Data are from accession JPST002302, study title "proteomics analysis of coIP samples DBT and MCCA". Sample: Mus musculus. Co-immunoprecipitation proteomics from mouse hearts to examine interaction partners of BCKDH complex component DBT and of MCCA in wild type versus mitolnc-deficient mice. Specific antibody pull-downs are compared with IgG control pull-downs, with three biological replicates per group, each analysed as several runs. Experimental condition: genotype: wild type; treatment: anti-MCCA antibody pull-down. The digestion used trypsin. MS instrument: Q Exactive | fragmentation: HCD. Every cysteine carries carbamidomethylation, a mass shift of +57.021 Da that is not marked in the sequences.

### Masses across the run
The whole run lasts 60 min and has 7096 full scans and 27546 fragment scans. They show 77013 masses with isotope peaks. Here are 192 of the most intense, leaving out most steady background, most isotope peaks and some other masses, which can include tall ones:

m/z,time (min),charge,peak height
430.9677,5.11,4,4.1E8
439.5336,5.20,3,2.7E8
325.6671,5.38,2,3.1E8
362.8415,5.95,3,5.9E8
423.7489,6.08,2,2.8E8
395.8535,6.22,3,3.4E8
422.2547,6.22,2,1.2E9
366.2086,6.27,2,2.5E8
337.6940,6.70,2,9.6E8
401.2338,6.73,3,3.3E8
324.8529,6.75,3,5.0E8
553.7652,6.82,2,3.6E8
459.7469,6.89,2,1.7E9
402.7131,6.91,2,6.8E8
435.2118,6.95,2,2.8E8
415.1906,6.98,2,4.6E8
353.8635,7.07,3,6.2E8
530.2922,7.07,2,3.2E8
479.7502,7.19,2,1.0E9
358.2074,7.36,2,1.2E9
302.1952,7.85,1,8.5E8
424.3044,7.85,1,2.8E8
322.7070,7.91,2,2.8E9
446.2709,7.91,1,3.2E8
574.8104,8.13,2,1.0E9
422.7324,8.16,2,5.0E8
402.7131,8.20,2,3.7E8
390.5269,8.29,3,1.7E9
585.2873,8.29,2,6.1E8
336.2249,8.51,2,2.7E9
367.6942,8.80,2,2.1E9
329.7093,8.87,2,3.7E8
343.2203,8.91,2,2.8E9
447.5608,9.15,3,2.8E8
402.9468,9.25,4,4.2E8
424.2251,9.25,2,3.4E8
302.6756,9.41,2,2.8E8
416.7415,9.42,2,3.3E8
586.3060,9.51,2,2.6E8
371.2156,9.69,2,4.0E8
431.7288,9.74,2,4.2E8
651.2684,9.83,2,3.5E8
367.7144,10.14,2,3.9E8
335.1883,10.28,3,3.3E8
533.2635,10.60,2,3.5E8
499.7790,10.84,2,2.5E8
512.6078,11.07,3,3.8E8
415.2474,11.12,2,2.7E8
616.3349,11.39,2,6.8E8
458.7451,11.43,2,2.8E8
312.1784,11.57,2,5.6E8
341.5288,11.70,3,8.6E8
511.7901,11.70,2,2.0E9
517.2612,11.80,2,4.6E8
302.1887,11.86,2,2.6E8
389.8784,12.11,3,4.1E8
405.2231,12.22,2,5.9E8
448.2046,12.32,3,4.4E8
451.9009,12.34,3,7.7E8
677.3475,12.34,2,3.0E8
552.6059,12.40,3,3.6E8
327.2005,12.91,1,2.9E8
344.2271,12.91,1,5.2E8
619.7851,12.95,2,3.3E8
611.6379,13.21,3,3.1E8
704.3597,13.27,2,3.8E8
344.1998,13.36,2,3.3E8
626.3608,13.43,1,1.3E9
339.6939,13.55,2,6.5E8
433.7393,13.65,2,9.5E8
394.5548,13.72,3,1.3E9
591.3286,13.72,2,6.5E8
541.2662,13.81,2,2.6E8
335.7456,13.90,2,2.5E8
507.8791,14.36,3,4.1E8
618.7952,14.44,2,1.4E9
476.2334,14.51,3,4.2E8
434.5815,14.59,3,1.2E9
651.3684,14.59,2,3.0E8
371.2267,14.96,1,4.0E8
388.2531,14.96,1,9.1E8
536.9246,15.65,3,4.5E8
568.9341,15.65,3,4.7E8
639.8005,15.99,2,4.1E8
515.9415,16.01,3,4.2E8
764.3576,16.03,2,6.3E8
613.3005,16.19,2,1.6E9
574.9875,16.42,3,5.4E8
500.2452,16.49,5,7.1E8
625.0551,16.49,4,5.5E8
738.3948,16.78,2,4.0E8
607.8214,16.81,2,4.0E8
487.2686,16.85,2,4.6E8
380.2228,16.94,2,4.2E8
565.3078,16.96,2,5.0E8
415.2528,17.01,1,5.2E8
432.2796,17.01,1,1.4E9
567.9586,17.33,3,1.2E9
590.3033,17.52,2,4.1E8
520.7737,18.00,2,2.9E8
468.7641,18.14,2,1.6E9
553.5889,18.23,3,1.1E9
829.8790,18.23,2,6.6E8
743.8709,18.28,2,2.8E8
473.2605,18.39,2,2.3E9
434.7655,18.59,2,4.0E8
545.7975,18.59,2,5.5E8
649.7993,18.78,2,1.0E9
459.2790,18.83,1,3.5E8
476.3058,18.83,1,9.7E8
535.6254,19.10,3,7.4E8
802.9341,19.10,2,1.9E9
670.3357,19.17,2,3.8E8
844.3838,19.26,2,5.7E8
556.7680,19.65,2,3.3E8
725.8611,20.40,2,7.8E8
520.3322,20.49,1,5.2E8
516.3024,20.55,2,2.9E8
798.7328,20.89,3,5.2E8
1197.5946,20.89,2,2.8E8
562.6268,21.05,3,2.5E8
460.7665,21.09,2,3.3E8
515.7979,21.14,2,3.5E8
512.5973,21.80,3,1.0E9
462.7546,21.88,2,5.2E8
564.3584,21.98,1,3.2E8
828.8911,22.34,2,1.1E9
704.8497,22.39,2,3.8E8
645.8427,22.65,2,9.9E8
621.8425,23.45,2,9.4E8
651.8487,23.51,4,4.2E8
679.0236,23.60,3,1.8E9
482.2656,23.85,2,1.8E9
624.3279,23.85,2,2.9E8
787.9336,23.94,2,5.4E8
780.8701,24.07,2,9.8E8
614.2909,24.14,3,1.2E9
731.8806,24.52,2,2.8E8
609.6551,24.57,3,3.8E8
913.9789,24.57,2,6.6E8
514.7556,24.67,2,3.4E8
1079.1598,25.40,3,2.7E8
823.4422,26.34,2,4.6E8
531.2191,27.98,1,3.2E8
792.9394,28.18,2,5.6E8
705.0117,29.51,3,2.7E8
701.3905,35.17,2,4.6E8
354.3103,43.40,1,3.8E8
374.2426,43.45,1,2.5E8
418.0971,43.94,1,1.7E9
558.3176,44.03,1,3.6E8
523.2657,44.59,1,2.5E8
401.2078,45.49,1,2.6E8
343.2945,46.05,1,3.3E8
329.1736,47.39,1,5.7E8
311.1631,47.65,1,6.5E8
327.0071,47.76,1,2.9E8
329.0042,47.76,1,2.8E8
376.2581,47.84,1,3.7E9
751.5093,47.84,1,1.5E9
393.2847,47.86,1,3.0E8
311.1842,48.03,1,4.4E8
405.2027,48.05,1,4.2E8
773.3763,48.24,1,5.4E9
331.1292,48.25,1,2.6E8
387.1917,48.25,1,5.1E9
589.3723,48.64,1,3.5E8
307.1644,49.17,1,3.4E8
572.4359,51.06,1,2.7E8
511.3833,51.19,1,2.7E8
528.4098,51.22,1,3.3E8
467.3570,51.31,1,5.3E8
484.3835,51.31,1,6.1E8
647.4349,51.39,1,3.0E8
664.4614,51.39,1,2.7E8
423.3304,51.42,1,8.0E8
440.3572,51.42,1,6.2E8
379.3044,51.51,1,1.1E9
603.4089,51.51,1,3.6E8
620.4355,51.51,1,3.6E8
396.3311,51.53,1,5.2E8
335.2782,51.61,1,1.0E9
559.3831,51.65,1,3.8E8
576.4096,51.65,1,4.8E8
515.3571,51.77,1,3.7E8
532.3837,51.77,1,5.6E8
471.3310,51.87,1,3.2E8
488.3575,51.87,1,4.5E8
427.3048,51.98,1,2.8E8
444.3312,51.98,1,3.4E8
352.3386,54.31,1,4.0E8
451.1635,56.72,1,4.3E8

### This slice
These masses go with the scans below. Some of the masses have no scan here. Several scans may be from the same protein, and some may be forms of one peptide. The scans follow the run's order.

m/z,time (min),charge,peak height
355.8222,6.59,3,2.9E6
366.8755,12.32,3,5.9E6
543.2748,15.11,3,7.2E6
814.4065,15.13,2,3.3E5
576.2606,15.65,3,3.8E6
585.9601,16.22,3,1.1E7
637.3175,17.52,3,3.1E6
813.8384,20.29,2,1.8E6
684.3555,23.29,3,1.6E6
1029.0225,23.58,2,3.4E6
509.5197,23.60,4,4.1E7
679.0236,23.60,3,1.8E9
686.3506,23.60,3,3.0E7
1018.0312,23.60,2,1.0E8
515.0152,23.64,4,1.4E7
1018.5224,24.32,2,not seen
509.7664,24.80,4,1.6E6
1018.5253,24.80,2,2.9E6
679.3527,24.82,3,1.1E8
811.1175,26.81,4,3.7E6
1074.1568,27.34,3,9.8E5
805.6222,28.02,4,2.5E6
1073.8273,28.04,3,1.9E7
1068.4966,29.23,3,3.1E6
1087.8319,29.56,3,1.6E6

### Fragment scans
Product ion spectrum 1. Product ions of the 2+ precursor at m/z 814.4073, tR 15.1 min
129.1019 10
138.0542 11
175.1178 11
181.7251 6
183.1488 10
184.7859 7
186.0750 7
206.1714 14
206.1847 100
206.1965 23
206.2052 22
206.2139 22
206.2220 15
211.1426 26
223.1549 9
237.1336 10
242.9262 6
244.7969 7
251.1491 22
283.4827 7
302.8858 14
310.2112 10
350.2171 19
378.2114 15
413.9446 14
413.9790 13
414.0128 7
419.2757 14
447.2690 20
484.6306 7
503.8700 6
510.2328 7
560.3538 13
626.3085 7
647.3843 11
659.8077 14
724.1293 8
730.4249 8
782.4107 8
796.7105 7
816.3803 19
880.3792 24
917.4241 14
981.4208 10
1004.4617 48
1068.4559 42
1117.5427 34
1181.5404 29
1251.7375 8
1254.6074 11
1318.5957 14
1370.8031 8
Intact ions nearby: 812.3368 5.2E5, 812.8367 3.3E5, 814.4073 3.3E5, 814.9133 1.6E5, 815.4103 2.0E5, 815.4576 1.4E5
Matches:
- PLVHLSTPSADM[Oxidation]STR 99%
Ion assignments:
175.1178	y1
510.2328	y4
880.3792	y8
981.4208	y9
1068.4559	y10
1181.5404	y11
1318.5957	y12
659.8077	y12^2+
211.1426	b2
310.2112	b3
447.2690	b4
560.3538	b5
647.3843	b6
816.3803	y8-CH4SO
917.4241	y9-CH4SO
1004.4617	y10-CH4SO
1117.5427	y11-CH4SO
1254.6074	y12-CH4SO
730.4249	b7-H2O
183.1488	a2
419.2757	a4
782.4107	parent-CH4SO^2+
350.2171	int. LVH

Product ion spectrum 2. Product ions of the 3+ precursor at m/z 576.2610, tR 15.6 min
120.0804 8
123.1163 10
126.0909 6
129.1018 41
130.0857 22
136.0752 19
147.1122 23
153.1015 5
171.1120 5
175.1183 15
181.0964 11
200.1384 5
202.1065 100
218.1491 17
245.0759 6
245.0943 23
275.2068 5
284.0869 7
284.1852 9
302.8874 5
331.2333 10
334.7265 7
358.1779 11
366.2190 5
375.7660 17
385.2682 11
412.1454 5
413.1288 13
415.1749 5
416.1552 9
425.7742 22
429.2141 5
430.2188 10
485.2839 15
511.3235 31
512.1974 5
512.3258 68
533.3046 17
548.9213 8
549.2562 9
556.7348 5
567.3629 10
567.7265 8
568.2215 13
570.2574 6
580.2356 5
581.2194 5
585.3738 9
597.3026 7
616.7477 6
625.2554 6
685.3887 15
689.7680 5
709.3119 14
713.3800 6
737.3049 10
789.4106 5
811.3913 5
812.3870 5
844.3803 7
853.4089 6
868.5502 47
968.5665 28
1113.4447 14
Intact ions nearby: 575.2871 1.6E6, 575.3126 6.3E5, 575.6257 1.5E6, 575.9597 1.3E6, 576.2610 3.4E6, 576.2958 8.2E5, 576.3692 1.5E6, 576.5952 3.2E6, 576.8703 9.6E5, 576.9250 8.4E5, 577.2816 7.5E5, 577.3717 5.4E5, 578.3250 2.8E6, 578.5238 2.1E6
Matches:
- QGDEVSVHYDPM[Oxidation]IAK and a sodium ion in place of a proton (+21.982 Da), position not fixed by the fragments 40%
- anything else 60%
Ion assignments:
147.1122	y1
218.1491	y2
331.2333	y3
853.4089	y7
737.3049	b7
625.2554	b11^2+
129.1018	y1-H2O
130.0857	y1-NH3
200.1384	y2-H2O
511.3235	y5-CH4SO
789.4106	y7-CH4SO
567.7265	b10-H2O^2+
568.2215	b10-NH3^2+
616.7477	b11-NH3^2+
689.7680	b12-H2O^2+
709.3119	a7
570.2574	parent-H2O^3+
136.0752	Y immonium

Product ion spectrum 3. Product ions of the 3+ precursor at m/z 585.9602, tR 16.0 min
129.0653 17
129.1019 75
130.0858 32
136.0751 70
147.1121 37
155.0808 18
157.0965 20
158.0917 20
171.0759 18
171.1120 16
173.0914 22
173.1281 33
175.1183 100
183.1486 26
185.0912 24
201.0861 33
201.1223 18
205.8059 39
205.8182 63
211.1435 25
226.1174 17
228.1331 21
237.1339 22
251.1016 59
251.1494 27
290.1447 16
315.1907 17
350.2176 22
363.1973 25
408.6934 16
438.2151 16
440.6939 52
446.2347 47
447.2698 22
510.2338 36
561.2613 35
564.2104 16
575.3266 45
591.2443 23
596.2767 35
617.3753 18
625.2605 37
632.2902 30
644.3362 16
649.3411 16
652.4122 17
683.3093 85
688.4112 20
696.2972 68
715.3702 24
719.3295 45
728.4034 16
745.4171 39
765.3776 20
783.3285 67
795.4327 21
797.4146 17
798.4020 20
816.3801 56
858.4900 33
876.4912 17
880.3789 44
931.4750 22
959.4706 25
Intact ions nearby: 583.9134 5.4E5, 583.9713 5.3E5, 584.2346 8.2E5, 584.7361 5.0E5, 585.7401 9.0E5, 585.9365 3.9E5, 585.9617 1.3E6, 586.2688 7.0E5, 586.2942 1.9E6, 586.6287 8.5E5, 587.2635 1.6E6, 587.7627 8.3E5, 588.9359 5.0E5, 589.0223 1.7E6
Relative to scan 1, the neutral mass is about 128.06 Da heavier. Recurring here: that scan's y1, y4 and y8. Moved by the same mass: scan 1's b4 to 575.3266 (b6 here), b5 to 688.4112 (b7 here).
Matches:
- AGPLVHLSTPSADM[Oxidation]STR 99%
Ion assignments:
175.1183	y1
363.1973	y3
510.2338	y4
625.2605	y5
696.2972	y6
783.3285	y7
880.3789	y8
440.6939	y8^2+
129.0653	b2
226.1174	b3
575.3266	b6
688.4112	b7
876.4912	b9
158.0917	y1-NH3
446.2347	y4-CH4SO
561.2613	y5-CH4SO
719.3295	y7-CH4SO
816.3801	y8-CH4SO
408.6934	y8-CH4SO^2+
350.2176	int. LVH
447.2698	int. PLVH

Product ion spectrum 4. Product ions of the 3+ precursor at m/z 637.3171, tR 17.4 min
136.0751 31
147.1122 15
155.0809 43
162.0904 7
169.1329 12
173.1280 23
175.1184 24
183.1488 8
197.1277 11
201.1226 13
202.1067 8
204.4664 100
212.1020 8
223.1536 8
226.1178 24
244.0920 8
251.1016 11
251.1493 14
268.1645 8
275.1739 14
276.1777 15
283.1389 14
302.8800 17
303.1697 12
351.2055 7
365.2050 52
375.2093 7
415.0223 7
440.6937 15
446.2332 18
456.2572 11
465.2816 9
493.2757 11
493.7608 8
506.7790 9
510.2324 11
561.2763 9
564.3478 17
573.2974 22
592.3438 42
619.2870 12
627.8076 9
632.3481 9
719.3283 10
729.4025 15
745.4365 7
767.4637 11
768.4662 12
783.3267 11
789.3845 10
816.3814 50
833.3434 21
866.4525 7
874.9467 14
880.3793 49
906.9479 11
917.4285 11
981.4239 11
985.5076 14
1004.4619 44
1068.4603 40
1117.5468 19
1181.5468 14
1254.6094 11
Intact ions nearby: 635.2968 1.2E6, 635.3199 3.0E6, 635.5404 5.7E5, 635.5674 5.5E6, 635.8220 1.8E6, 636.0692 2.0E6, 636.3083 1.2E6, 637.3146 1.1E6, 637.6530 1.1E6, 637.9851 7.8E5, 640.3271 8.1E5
Against scan 3, the neutral mass is about 154.07 Da heavier. The peaks in common include scan 3's y1, y4, y7, y8 and y8^2+. Shifted by that mass: that scan's b2 to 283.1389 (b4 here), b6 to 729.4025 (b8 here).
Matches:
- PGAGPLVHLSTPSADM[Oxidation]STR 99%
Ion assignments:
175.1184	y1
510.2324	y4
783.3267	y7
880.3793	y8
440.6937	y8^2+
981.4239	y9
1068.4603	y10
1181.5468	y11
906.9479	y18^2+
155.0809	b2
226.1178	b3
283.1389	b4
493.2757	b6
592.3438	b7
729.4025	b8
365.2050	b8^2+
446.2332	y4-CH4SO
719.3283	y7-CH4SO
816.3814	y8-CH4SO
917.4285	y9-CH4SO
1004.4619	y10-CH4SO
1117.5468	y11-CH4SO
1254.6094	y12-CH4SO
874.9467	y18-CH4SO^2+
456.2572	b10-H2O^2+
506.7790	b11-H2O^2+
465.2816	a6
564.3478	a7
268.1645	int. GPL

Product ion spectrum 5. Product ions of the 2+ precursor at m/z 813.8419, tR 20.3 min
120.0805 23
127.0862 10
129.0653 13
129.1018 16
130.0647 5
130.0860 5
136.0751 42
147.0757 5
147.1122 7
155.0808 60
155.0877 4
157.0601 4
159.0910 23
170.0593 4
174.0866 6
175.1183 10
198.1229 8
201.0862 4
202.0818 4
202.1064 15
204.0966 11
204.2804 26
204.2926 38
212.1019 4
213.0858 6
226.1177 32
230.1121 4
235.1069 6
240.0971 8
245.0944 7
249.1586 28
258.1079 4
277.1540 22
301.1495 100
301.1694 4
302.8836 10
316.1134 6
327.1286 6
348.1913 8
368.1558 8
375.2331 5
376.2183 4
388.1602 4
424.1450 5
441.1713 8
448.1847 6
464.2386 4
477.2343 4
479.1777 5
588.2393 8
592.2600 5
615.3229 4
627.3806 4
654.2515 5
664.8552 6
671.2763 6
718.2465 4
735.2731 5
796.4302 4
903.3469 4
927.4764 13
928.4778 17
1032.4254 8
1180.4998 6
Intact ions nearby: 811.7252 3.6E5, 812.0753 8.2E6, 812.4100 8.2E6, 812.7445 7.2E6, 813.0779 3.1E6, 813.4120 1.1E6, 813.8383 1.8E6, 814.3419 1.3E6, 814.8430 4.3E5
Matches:
- IYAEDPDNNFM[Oxidation]PGAG 99%
Ion assignments:
147.0757	y2
204.0966	y3
301.1495	y4
448.1847	y5
277.1540	b2
348.1913	b3
477.2343	b4
592.2600	b5
1032.4254	b9
129.0653	y2-H2O
249.1586	a2
226.1177	int. PGA
316.1134	int. AED
327.1286	int. PDN
441.1713	int. PDNN
479.1777	int. YAED
588.2393	int. PDNNF
735.2731	int. PDNNFM[Oxidation]
120.0805	F immonium
136.0751	Y immonium

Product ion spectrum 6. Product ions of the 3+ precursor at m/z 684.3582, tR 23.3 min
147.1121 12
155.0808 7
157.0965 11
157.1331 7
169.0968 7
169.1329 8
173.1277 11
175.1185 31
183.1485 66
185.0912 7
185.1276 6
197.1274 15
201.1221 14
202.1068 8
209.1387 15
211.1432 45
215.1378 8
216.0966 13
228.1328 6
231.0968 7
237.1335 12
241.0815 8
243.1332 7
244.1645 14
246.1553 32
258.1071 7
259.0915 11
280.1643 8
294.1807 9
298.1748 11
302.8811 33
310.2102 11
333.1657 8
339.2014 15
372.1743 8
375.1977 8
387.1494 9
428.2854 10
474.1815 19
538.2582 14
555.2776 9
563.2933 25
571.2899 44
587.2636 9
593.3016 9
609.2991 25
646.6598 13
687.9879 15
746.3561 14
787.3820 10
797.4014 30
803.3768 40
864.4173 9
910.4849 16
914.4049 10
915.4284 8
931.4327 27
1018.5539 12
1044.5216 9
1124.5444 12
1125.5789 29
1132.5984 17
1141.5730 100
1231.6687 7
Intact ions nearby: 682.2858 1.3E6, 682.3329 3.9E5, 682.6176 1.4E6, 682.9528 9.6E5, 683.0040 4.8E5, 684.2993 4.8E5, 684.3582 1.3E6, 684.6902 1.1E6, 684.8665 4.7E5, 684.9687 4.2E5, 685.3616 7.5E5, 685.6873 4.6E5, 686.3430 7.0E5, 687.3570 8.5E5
Matches:
- IPLSQEEIPLQGH[Oxidation]AFEAR 35%
- anything else 65%
Ion assignments:
175.1185	y1
246.1553	y2
375.1977	y3
593.3016	y5
746.3561	y6
803.3768	y7
931.4327	y8
1044.5216	y9
1141.5730	y10
571.2899	y10^2+
864.4173	y15^2+
646.6598	y17^3+
211.1432	b2
797.4014	b7
910.4849	b8
914.4049	y8-NH3
1124.5444	y10-NH3
183.1485	a2
173.1277	int. LS-CO
201.1221	int. LS
215.1378	int. EI-CO
216.0966	int. SQ
231.0968	int. EE-CO
241.0815	int. EE-H2O
243.1332	int. EI
258.1071	int. QE
259.0915	int. EE
280.1643	int. PLS-H2O
298.1748	int. PLS
339.2014	int. PLQ
372.1743	int. EEI
387.1494	int. QEE
474.1815	int. SQEE
555.2776	int. PLSQE

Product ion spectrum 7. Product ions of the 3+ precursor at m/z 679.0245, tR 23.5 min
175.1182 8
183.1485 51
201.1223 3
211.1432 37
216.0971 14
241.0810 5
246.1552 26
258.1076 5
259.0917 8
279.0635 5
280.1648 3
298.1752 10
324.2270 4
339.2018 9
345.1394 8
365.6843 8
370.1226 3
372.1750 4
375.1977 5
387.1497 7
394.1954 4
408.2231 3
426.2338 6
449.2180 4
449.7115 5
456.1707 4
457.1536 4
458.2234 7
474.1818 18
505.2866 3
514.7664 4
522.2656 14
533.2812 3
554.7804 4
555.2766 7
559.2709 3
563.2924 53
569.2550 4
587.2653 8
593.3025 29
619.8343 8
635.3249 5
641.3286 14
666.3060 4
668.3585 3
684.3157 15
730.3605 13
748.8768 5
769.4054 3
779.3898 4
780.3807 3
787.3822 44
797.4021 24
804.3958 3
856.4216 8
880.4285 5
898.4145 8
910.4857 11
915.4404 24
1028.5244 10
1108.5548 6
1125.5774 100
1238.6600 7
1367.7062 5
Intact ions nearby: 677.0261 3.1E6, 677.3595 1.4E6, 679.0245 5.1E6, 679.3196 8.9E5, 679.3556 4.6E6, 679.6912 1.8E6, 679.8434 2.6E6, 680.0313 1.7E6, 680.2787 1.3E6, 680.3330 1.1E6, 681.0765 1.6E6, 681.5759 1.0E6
Matches:
- IPLSQEEIPLQGHAFEAR 99%
Ion assignments:
175.1182	y1
246.1552	y2
375.1977	y3
522.2656	y4
593.3025	y5
730.3605	y6
365.6843	y6^2+
787.3822	y7
394.1954	y7^2+
915.4404	y8
458.2234	y8^2+
1028.5244	y9
514.7664	y9^2+
1125.5774	y10
563.2924	y10^2+
1238.6600	y11
619.8343	y11^2+
1367.7062	y12
748.8768	y13^2+
856.4216	y15^2+
641.3286	y17^3+
211.1432	b2
324.2270	b3
668.3585	b6
797.4021	b7
910.4857	b8
898.4145	y8-NH3
449.2180	y8-H2O^2+
449.7115	y8-NH3^2+
1108.5548	y10-NH3
554.7804	y10-NH3^2+
804.3958	y14-NH3^2+
779.3898	b7-H2O
780.3807	b7-NH3
183.1485	a2
769.4054	a7
201.1223	int. LS
216.0971	int. SQ
241.0810	int. EE-H2O
258.1076	int. QE
259.0917	int. EE
280.1648	int. PLS-H2O
298.1752	int. PLS
339.2018	int. PLQ
345.1394	int. SQE
372.1750	int. EEI
387.1497	int. QEE
426.2338	int. PLSQ
474.1818	int. SQEE
533.2812	int. PLQGH
555.2766	int. PLSQE
684.3157	int. PLSQEE

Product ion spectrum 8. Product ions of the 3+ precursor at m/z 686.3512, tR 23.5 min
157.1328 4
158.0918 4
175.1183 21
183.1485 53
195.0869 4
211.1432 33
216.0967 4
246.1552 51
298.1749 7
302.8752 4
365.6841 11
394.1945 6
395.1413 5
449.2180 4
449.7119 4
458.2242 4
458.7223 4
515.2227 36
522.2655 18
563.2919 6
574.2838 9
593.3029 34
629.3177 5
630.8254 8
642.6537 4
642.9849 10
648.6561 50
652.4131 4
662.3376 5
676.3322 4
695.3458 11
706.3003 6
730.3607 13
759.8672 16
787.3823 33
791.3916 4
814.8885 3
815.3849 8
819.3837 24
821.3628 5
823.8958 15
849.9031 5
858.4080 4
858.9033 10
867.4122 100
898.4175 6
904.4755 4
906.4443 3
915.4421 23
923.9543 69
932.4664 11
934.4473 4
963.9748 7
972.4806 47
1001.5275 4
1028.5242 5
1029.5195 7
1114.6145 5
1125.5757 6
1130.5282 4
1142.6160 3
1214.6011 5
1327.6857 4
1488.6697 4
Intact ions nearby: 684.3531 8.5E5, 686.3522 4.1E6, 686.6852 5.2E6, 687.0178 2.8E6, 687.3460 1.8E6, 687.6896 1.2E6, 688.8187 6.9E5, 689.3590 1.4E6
Against scan 7, this peptide measures about 21.98 Da heavier. Shared peaks include that scan's y6^2+, y7, y7^2+, y8, y8^2+, y9, y10 and y10^2+. Moved by the same mass, divided by the ion's charge: that scan's b7 to 819.3837, b8 to 932.4664, y13^2+ to 759.8672, y15^2+ to 867.4122, y17^3+ to 648.6561.
Matches:
- IPLSQEEIPLQGHAFEAR with a sodium ion in place of a proton (+21.982 Da) (unlocalised) 90%
Ion assignments:
175.1183	y1
246.1552	y2
522.2655	y4
593.3029	y5
730.3607	y6
365.6841	y6^2+
787.3823	y7
394.1945	y7^2+
915.4421	y8
458.2242	y8^2+
1028.5242	y9
1125.5757	y10
563.2919	y10^2+
695.3458	y12^2+
759.8672	y13^2+
823.8958	y14^2+
867.4122	y15^2+
923.9543	y16^2+
972.4806	y17^2+
648.6561	y17^3+
211.1432	b2
819.3837	b7
932.4664	b8
1029.5195	b9
1327.6857	b12
906.4443	b16^2+
158.0918	y1-NH3
898.4175	y8-NH3
449.2180	y8-H2O^2+
449.7119	y8-NH3^2+
814.8885	y14-H2O^2+
815.3849	y14-NH3^2+
858.4080	y15-H2O^2+
858.9033	y15-NH3^2+
963.9748	y17-NH3^2+
183.1485	a2
791.3916	a7
904.4755	a8
1001.5275	a9
195.0869	int. GH
216.0967	int. SQ
298.1749	int. PLS
706.3003	int. PLSQEE[Cation:Na]
458.7223	y8^2+ isotope

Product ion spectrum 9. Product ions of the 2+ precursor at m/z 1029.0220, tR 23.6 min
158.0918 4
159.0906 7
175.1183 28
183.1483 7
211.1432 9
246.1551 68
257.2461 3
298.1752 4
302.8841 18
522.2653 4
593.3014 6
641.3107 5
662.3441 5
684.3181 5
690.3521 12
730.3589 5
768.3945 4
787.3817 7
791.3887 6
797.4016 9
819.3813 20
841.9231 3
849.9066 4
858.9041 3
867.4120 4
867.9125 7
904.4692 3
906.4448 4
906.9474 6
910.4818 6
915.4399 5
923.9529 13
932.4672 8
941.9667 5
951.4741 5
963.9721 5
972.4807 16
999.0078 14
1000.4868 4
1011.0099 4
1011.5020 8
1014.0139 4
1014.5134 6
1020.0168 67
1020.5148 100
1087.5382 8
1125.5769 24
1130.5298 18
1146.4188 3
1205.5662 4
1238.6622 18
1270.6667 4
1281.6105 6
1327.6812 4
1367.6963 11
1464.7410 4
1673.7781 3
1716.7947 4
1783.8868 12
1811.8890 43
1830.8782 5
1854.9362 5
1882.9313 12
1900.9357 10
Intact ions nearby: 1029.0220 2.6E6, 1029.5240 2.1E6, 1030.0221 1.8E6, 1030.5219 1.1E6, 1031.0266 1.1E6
Same neutral mass as scan 8, at another charge and at about the same time. A modification may sit on another residue here, which would move the fragments between the two sites. Recurring here: that scan's y5, y6, y7, y8, y10, y15^2+, y16^2+ and y17^2+.
Matches:
- IPLSQEEIPLQGHAFEAR with a sodium ion in place of a proton (+21.982 Da); the site is not settled 90%
Ion assignments:
175.1183	y1
246.1551	y2
522.2653	y4
593.3014	y5
730.3589	y6
787.3817	y7
915.4399	y8
1125.5769	y10
1238.6622	y11
1367.6963	y12
867.4120	y15^2+
923.9529	y16^2+
972.4807	y17^2+
211.1432	b2
819.3813	b7
932.4672	b8
1270.6667	b11
1327.6812	b12
1464.7410	b13
768.3945	b14^2+
841.9231	b15^2+
1811.8890	b16
906.4448	b16^2+
1882.9313	b17
941.9667	b17^2+
158.0918	y1-NH3
1716.7947	y15-NH3
858.9041	y15-NH3^2+
963.9721	y17-NH3^2+
1011.5020	b9-H2O
183.1483	a2
791.3887	a7
904.4692	a8
1783.8868	a16
1854.9362	a17
1020.0168	parent-H2O^2+
1020.5148	parent-NH3^2+
298.1752	int. PLS
867.9125	y15^2+ isotope
906.9474	b16^2+ isotope

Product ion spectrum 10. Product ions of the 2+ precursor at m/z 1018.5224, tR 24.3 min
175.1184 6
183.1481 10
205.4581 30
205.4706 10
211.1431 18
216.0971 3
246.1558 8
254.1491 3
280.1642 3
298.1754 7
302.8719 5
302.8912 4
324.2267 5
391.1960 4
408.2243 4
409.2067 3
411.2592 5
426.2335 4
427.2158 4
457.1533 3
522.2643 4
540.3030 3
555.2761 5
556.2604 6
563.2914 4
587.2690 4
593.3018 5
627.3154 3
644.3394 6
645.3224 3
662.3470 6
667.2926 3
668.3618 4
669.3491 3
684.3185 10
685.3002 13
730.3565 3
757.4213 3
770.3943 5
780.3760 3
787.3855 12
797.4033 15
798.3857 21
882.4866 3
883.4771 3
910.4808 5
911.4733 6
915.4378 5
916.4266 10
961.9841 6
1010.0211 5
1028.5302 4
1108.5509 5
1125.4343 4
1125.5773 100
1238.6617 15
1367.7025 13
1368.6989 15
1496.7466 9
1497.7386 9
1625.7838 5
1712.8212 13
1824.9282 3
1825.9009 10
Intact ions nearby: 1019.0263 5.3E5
Compared with scan 7, this peptide measures about 0.98 Da heavier. Recurring here: that scan's y6, y7, y8, y9, y10, y10^2+, y11 and y12. Moved by the same mass: that scan's b6 to 669.3491, b7 to 798.3857, b8 to 911.4733.
Matches:
- IPLSQ[Deamidated]EEIPLQGHAFEAR 99%
Ion assignments:
175.1184	y1
246.1558	y2
522.2643	y4
593.3018	y5
730.3565	y6
787.3855	y7
915.4378	y8
1028.5302	y9
1125.5773	y10
563.2914	y10^2+
1238.6617	y11
1367.7025	y12
1496.7466	y13
1625.7838	y14
1712.8212	y15
1825.9009	y16
961.9841	y17^2+
211.1431	b2
324.2267	b3
411.2592	b4
540.3030	b5
669.3491	b6
798.3857	b7
911.4733	b8
1108.5509	y10-NH3
780.3760	b7-H2O
1497.7386	b14-NH3
183.1481	a2
770.3943	a7
883.4771	a8
1010.0211	parent-NH3^2+
280.1642	int. PLS-H2O
298.1754	int. PLS
427.2158	int. PLSQ[Deamidated]
556.2604	int. PLSQ[Deamidated]E
685.3002	int. PLSQ[Deamidated]EE
1368.6989	y12 isotope

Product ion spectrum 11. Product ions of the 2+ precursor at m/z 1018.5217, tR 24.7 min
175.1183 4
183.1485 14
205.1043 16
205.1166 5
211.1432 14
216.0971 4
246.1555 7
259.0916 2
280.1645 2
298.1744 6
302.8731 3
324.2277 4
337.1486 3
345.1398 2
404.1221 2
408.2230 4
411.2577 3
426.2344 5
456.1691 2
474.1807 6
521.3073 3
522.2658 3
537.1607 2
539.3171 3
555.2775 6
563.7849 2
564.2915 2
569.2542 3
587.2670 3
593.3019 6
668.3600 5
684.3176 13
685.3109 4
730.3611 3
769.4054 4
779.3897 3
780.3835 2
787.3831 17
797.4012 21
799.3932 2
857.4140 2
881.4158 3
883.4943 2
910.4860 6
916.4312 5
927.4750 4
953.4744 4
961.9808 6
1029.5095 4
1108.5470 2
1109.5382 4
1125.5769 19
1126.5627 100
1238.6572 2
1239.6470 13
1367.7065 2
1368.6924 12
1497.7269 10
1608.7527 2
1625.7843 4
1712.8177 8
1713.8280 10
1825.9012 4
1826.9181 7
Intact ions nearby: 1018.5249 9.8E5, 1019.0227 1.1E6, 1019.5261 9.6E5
The same precursor as scan 10 and at about the same time. A modification may sit on another residue here, which would move the fragments between the two sites. The peaks in common include scan 10's y4, y5, y6, y7, y14, y15, y16 and y17^2+.
Matches:
- IPLSQEEIPLQ[Deamidated]GHAFEAR 99%
Ion assignments:
175.1183	y1
246.1555	y2
522.2658	y4
593.3019	y5
730.3611	y6
787.3831	y7
916.4312	y8
1029.5095	y9
1126.5627	y10
563.7849	y10^2+
1239.6470	y11
1368.6924	y12
1497.7269	y13
1625.7843	y14
1712.8177	y15
1825.9012	y16
961.9808	y17^2+
211.1432	b2
324.2277	b3
411.2577	b4
539.3171	b5
668.3600	b6
797.4012	b7
910.4860	b8
1108.5470	y10-H2O
1109.5382	y10-NH3
1608.7527	y14-NH3
953.4744	y17-NH3^2+
521.3073	b5-H2O
779.3897	b7-H2O
183.1485	a2
769.4054	a7
216.0971	int. SQ
259.0916	int. EE
280.1645	int. PLS-H2O
298.1744	int. PLS
345.1398	int. SQE
426.2344	int. PLSQ
474.1807	int. SQEE
555.2775	int. PLSQE
684.3176	int. PLSQEE
564.2915	y10^2+ isotope
1713.8280	y15 isotope
1826.9181	y16 isotope

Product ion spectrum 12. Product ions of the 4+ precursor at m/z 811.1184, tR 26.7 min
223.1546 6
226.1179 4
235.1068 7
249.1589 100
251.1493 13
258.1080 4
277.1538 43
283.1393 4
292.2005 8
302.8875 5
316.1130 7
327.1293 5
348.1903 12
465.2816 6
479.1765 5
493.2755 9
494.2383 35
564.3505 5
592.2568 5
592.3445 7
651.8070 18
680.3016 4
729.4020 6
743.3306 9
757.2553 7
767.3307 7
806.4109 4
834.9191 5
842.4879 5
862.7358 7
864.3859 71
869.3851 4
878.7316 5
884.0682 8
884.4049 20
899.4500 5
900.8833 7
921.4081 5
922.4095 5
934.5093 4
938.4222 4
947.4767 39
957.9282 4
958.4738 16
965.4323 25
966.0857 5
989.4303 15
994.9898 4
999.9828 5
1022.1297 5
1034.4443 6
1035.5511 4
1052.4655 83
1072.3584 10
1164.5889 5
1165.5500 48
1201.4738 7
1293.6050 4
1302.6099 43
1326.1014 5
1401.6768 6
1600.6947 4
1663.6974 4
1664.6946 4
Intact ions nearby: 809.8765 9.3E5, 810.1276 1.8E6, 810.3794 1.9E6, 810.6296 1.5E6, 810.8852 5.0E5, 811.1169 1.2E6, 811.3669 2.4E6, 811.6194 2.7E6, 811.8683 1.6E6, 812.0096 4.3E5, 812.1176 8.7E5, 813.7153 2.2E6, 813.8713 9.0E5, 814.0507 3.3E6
Compared with scan 5, this peptide measures about 1614.78 Da heavier. The peaks in common include scan 5's b2, b3 and b5.
Matches:
- IYAEDPDNNFM[Oxidation]PGAGPLVHLSTPSADMSTR with a sodium ion in place of a proton (+21.982 Da); the site is not settled 90%
Ion assignments:
494.2383	y4
680.3016	y6
767.3307	y7
864.3859	y8
965.4323	y9
1052.4655	y10
1165.5500	y11
1302.6099	y12
651.8070	y12^2+
1401.6768	y13
806.4109	y15^2+
834.9191	y16^2+
947.4767	y19^2+
884.0682	y25^3+
922.4095	y26^3+
277.1538	b2
348.1903	b3
592.2568	b5
1201.4738	b10
1663.6974	b16-CH4SO
249.1589	a2
223.1546	int. HL-CO
226.1179	int. PGA
235.1068	int. YA
251.1493	int. HL
283.1393	int. PGAG
316.1130	int. AED
479.1765	int. YAED
493.2755	int. PGAGPL
757.2553	int. PD[Cation:Na]NNFM[Oxidation]
884.4049	y25^3+ isotope
1664.6946	b16-CH4SO isotope

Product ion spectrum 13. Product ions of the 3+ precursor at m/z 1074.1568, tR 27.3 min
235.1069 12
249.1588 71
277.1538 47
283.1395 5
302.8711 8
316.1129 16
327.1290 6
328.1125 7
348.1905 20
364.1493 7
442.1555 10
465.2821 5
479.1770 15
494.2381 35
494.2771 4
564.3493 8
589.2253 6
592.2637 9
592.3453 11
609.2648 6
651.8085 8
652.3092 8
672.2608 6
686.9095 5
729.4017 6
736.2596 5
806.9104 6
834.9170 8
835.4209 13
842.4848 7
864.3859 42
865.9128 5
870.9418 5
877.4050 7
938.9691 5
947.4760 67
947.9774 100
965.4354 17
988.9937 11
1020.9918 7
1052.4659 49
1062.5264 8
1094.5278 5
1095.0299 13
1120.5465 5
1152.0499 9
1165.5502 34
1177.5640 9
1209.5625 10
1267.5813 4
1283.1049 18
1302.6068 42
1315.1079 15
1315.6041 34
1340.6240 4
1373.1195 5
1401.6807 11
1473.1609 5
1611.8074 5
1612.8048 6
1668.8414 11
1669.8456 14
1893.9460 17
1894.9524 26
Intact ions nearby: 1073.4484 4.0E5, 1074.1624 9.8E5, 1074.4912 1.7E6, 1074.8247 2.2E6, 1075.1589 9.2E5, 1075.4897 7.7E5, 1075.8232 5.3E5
Compared with scan 12, this peptide measures about 21.00 Da lighter. The peaks in common include scan 12's y9, y10, y11, y12, y12^2+, y13, y16^2+ and y19^2+.
Matches:
- IYAEDPDNN[Deamidated]FM[Oxidation]PGAGPLVHLSTPSADMSTR 75%
- IYAEDPDN[Deamidated]NFM[Oxidation]PGAGPLVHLSTPSADMSTR 20%
Ion assignments, taking the likeliest candidate:
494.2381	y4
609.2648	y5
864.3859	y8
965.4354	y9
1052.4659	y10
1165.5502	y11
1302.6068	y12
651.8085	y12^2+
1401.6807	y13
1611.8074	y15
1668.8414	y16
834.9170	y16^2+
1893.9460	y19
947.4760	y19^2+
1020.9918	y20^2+
1094.5278	y21^2+
1152.0499	y22^2+
1315.1079	y25^2+
277.1538	b2
348.1905	b3
592.2637	b5
1473.1609	b28^2+
938.9691	y19-NH3^2+
988.9937	y20-CH4SO^2+
1062.5264	y21-CH4SO^2+
1283.1049	y25-CH4SO^2+
249.1588	a2
235.1069	int. YA
283.1395	int. PGAG
316.1129	int. AED
327.1290	int. PDN
328.1125	int. DPD
364.1493	int. YAE
442.1555	int. DPDN
479.1770	int. YAED
589.2253	int. PDNN[Deamidated]F
736.2596	int. PDNN[Deamidated]FM[Oxidation]
652.3092	y12^2+ isotope
835.4209	y16^2+ isotope
947.9774	y19^2+ isotope
1095.0299	y21^2+ isotope
1315.6041	y25^2+ isotope
1612.8048	y15 isotope
1669.8456	y16 isotope
1894.9524	y19 isotope

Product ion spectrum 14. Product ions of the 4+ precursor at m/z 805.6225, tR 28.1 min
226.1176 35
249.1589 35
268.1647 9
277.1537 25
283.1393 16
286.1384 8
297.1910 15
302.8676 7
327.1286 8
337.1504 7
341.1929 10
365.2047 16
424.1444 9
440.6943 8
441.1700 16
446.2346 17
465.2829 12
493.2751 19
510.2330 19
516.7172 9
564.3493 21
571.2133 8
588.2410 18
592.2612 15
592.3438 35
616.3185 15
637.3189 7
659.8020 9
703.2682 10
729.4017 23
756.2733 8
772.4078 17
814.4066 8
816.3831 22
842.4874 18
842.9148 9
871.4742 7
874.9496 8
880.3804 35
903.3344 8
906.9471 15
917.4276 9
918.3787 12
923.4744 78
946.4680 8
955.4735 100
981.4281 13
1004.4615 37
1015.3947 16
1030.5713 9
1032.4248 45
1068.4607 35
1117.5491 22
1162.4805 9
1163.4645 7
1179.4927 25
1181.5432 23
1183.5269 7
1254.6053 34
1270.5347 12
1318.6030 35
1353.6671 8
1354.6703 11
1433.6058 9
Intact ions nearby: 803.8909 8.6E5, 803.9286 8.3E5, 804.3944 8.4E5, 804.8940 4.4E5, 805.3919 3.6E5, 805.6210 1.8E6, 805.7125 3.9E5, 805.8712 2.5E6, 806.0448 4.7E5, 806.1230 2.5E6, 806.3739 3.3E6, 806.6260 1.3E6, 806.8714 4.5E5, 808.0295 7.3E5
Against scan 12, the neutral mass is about 21.98 Da lighter. Shared peaks include that scan's b2 and b5. Moved by the same mass: that scan's b10 to 1179.4927.
Matches:
- IYAEDPDNNFMPGAGPLVHLSTPSADM[Oxidation]STR 99%
Ion assignments:
510.2330	y4
880.3804	y8
440.6943	y8^2+
981.4281	y9
1068.4607	y10
1181.5432	y11
1318.6030	y12
659.8020	y12^2+
814.4066	y15^2+
842.9148	y16^2+
906.9471	y18^2+
955.4735	y19^2+
637.3189	y19^3+
277.1537	b2
592.2612	b5
918.3787	b8
1032.4248	b9
1179.4927	b10
446.2346	y4-CH4SO
816.3831	y8-CH4SO
917.4276	y9-CH4SO
1004.4615	y10-CH4SO
1117.5491	y11-CH4SO
1254.6053	y12-CH4SO
1353.6671	y13-CH4SO
874.9496	y18-CH4SO^2+
923.4744	y19-CH4SO^2+
946.4680	y19-H2O^2+
1015.3947	b9-NH3
249.1589	a2
226.1176	int. PGA
268.1647	int. GPL
283.1393	int. PGAG
286.1384	int. STP
327.1286	int. PDN
441.1700	int. PDNN
493.2751	int. PGAGPL
588.2410	int. PDNNF
1354.6703	y13-CH4SO isotope

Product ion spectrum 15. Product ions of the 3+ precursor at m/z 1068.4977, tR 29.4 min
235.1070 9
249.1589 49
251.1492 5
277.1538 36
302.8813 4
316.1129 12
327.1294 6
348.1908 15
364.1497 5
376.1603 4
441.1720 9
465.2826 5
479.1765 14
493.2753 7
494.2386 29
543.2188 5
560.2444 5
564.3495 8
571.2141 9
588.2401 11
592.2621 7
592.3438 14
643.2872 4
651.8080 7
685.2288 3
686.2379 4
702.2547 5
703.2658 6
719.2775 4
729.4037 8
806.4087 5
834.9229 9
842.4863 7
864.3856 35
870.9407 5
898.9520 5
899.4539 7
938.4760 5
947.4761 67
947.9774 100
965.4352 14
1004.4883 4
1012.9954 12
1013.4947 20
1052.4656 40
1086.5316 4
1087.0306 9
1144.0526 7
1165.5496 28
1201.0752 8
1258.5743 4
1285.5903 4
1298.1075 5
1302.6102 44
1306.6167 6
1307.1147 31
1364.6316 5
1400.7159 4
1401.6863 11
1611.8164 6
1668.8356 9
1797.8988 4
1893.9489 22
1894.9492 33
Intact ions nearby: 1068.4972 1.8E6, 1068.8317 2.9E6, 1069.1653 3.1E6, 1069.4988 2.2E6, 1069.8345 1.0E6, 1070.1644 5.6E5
Relative to scan 14, this peptide measures about 15.99 Da lighter. Recurring here: that scan's b2 and b5. Shifted by that mass: that scan's y4 to 494.2386, y8 to 864.3856, y9 to 965.4352, y10 to 1052.4656, y11 to 1165.5496.
Matches:
- IYAEDPDNNFMPGAGPLVHLSTPSADMSTR 99%
Ion assignments:
494.2386	y4
864.3856	y8
965.4352	y9
1052.4656	y10
1165.5496	y11
1302.6102	y12
651.8080	y12^2+
1401.6863	y13
1611.8164	y15
806.4087	y15^2+
1668.8356	y16
834.9229	y16^2+
898.9520	y18^2+
1893.9489	y19
947.4761	y19^2+
1012.9954	y20^2+
1086.5316	y21^2+
1306.6167	y25^2+
277.1538	b2
348.1908	b3
592.2621	b5
1298.1075	b25^2+
1285.5903	y12-NH3
938.4760	y19-H2O^2+
1004.4883	y20-NH3^2+
249.1589	a2
235.1070	int. YA
251.1492	int. HL
316.1129	int. AED
327.1294	int. PDN
364.1497	int. YAE
376.1603	int. NNF
441.1720	int. PDNN
479.1765	int. YAED
493.2753	int. PGAGPL
588.2401	int. PDNNF
719.2775	int. PDNNFM
899.4539	y18^2+ isotope
947.9774	y19^2+ isotope
1013.4947	y20^2+ isotope
1087.0306	y21^2+ isotope
1894.9492	y19 isotope

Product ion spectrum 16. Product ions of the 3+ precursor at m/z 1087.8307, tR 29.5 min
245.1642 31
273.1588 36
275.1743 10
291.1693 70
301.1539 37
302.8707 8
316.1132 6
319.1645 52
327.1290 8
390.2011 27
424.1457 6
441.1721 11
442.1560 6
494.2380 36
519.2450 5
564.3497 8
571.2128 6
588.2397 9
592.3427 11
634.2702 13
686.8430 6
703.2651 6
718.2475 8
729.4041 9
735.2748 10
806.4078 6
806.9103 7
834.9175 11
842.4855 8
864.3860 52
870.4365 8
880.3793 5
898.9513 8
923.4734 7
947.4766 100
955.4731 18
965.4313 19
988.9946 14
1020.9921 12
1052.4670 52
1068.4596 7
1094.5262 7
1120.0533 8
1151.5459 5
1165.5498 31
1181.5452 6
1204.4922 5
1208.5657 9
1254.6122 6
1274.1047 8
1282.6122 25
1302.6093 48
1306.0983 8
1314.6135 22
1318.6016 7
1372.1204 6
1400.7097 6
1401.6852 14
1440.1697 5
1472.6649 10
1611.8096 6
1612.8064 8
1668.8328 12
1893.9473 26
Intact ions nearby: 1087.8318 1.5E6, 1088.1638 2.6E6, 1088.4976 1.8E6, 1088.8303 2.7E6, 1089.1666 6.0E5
Compared with scan 12, the neutral mass is about 20.03 Da heavier. Recurring here: scan 12's y9, y10, y11, y12, y13, y15^2+, y16^2+ and y19^2+.
Matches:
- [Acetyl]-IYAEDPDNNFM[Oxidation]PGAGPLVHLSTPSADMSTR 80%
- anything else 20%
Ion assignments:
494.2380	y4
864.3860	y8
965.4313	y9
1052.4670	y10
1165.5498	y11
1302.6093	y12
1401.6852	y13
1611.8096	y15
806.4078	y15^2+
1668.8328	y16
834.9175	y16^2+
870.4365	y17^2+
898.9513	y18^2+
1893.9473	y19
947.4766	y19^2+
1020.9921	y20^2+
1094.5262	y21^2+
1151.5459	y22^2+
1208.5657	y23^2+
1314.6135	y25^2+
1372.1204	y26^2+
319.1645	b2
390.2011	b3
519.2450	b4
634.2702	b5
988.9946	y20-CH4SO^2+
1282.6122	y25-CH4SO^2+
1306.0983	y25-NH3^2+
301.1539	b2-H2O
1318.6016	b25-NH3^2+
291.1693	a2
316.1132	int. AED
327.1290	int. PDN
441.1721	int. PDNN
442.1560	int. DPDN
588.2397	int. PDNNF
735.2748	int. PDNNFM[Oxidation]
806.9103	y15^2+ isotope
1612.8064	y15 isotope

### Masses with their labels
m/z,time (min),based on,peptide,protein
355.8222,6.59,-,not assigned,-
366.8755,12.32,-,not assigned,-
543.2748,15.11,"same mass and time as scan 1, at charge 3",PLVHLSTPSADM[Oxidation]STR,Mccc1
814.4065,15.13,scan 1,PLVHLSTPSADM[Oxidation]STR,Mccc1
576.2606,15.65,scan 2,QGDEVSVHYDPM[Oxidation]IAK with a sodium ion in place of a proton (+21.982 Da); the site is not settled (only a guess),"Mccc1, if the peptide is right"
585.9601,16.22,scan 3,AGPLVHLSTPSADM[Oxidation]STR,Mccc1
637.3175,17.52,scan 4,PGAGPLVHLSTPSADM[Oxidation]STR,Mccc1
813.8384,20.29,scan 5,IYAEDPDNNFM[Oxidation]PGAG,Mccc1
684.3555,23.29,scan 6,IPLSQEEIPLQGH[Oxidation]AFEAR (only a guess),"Mccc1, if the peptide is right"
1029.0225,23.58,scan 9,IPLSQEEIPLQGHAFEAR + a sodium ion in place of a proton (+21.982 Da) (site open),Mccc1
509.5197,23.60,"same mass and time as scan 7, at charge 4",IPLSQEEIPLQGHAFEAR,Mccc1
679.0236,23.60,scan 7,IPLSQEEIPLQGHAFEAR,Mccc1
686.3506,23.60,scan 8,"IPLSQEEIPLQGHAFEAR plus a sodium ion in place of a proton (+21.982 Da), site not determined",Mccc1
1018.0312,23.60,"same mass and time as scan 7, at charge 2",IPLSQEEIPLQGHAFEAR,Mccc1
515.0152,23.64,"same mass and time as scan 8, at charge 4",IPLSQEEIPLQGHAFEAR with a sodium ion in place of a proton (+21.982 Da); the site is not settled,Mccc1
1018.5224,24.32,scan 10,IPLSQ[Deamidated]EEIPLQGHAFEAR,Mccc1
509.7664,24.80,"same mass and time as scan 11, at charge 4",IPLSQEEIPLQ[Deamidated]GHAFEAR,Mccc1
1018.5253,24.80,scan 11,IPLSQEEIPLQ[Deamidated]GHAFEAR,Mccc1
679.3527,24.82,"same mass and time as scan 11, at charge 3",IPLSQEEIPLQ[Deamidated]GHAFEAR,Mccc1
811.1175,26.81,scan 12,"IYAEDPDNNFM[Oxidation]PGAGPLVHLSTPSADMSTR, carrying a sodium ion in place of a proton (+21.982 Da) at an undetermined site",Mccc1
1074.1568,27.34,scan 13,IYAEDPDNN[Deamidated]FM[Oxidation]PGAGPLVHLSTPSADMSTR (site uncertain),Mccc1
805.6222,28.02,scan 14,IYAEDPDNNFMPGAGPLVHLSTPSADM[Oxidation]STR,Mccc1
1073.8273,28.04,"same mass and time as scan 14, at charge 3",IYAEDPDNNFMPGAGPLVHLSTPSADM[Oxidation]STR,Mccc1
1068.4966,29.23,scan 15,IYAEDPDNNFMPGAGPLVHLSTPSADMSTR,Mccc1
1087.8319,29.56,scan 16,[Acetyl]-IYAEDPDNNFM[Oxidation]PGAGPLVHLSTPSADMSTR (uncertain),"Mccc1, if the peptide is right"

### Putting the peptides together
- Scans 1, 3, 4, 5, 7, 8, 9, 10, 11, 12, 13, 14 and 15: 6 peptides of Methylcrotonoyl-CoA carboxylase subunit alpha, mitochondrial (Mccc1, Q99MR8). These scans cover residues 364-411 of its 717 residues. Scans 2, 6 and 16 may belong here too.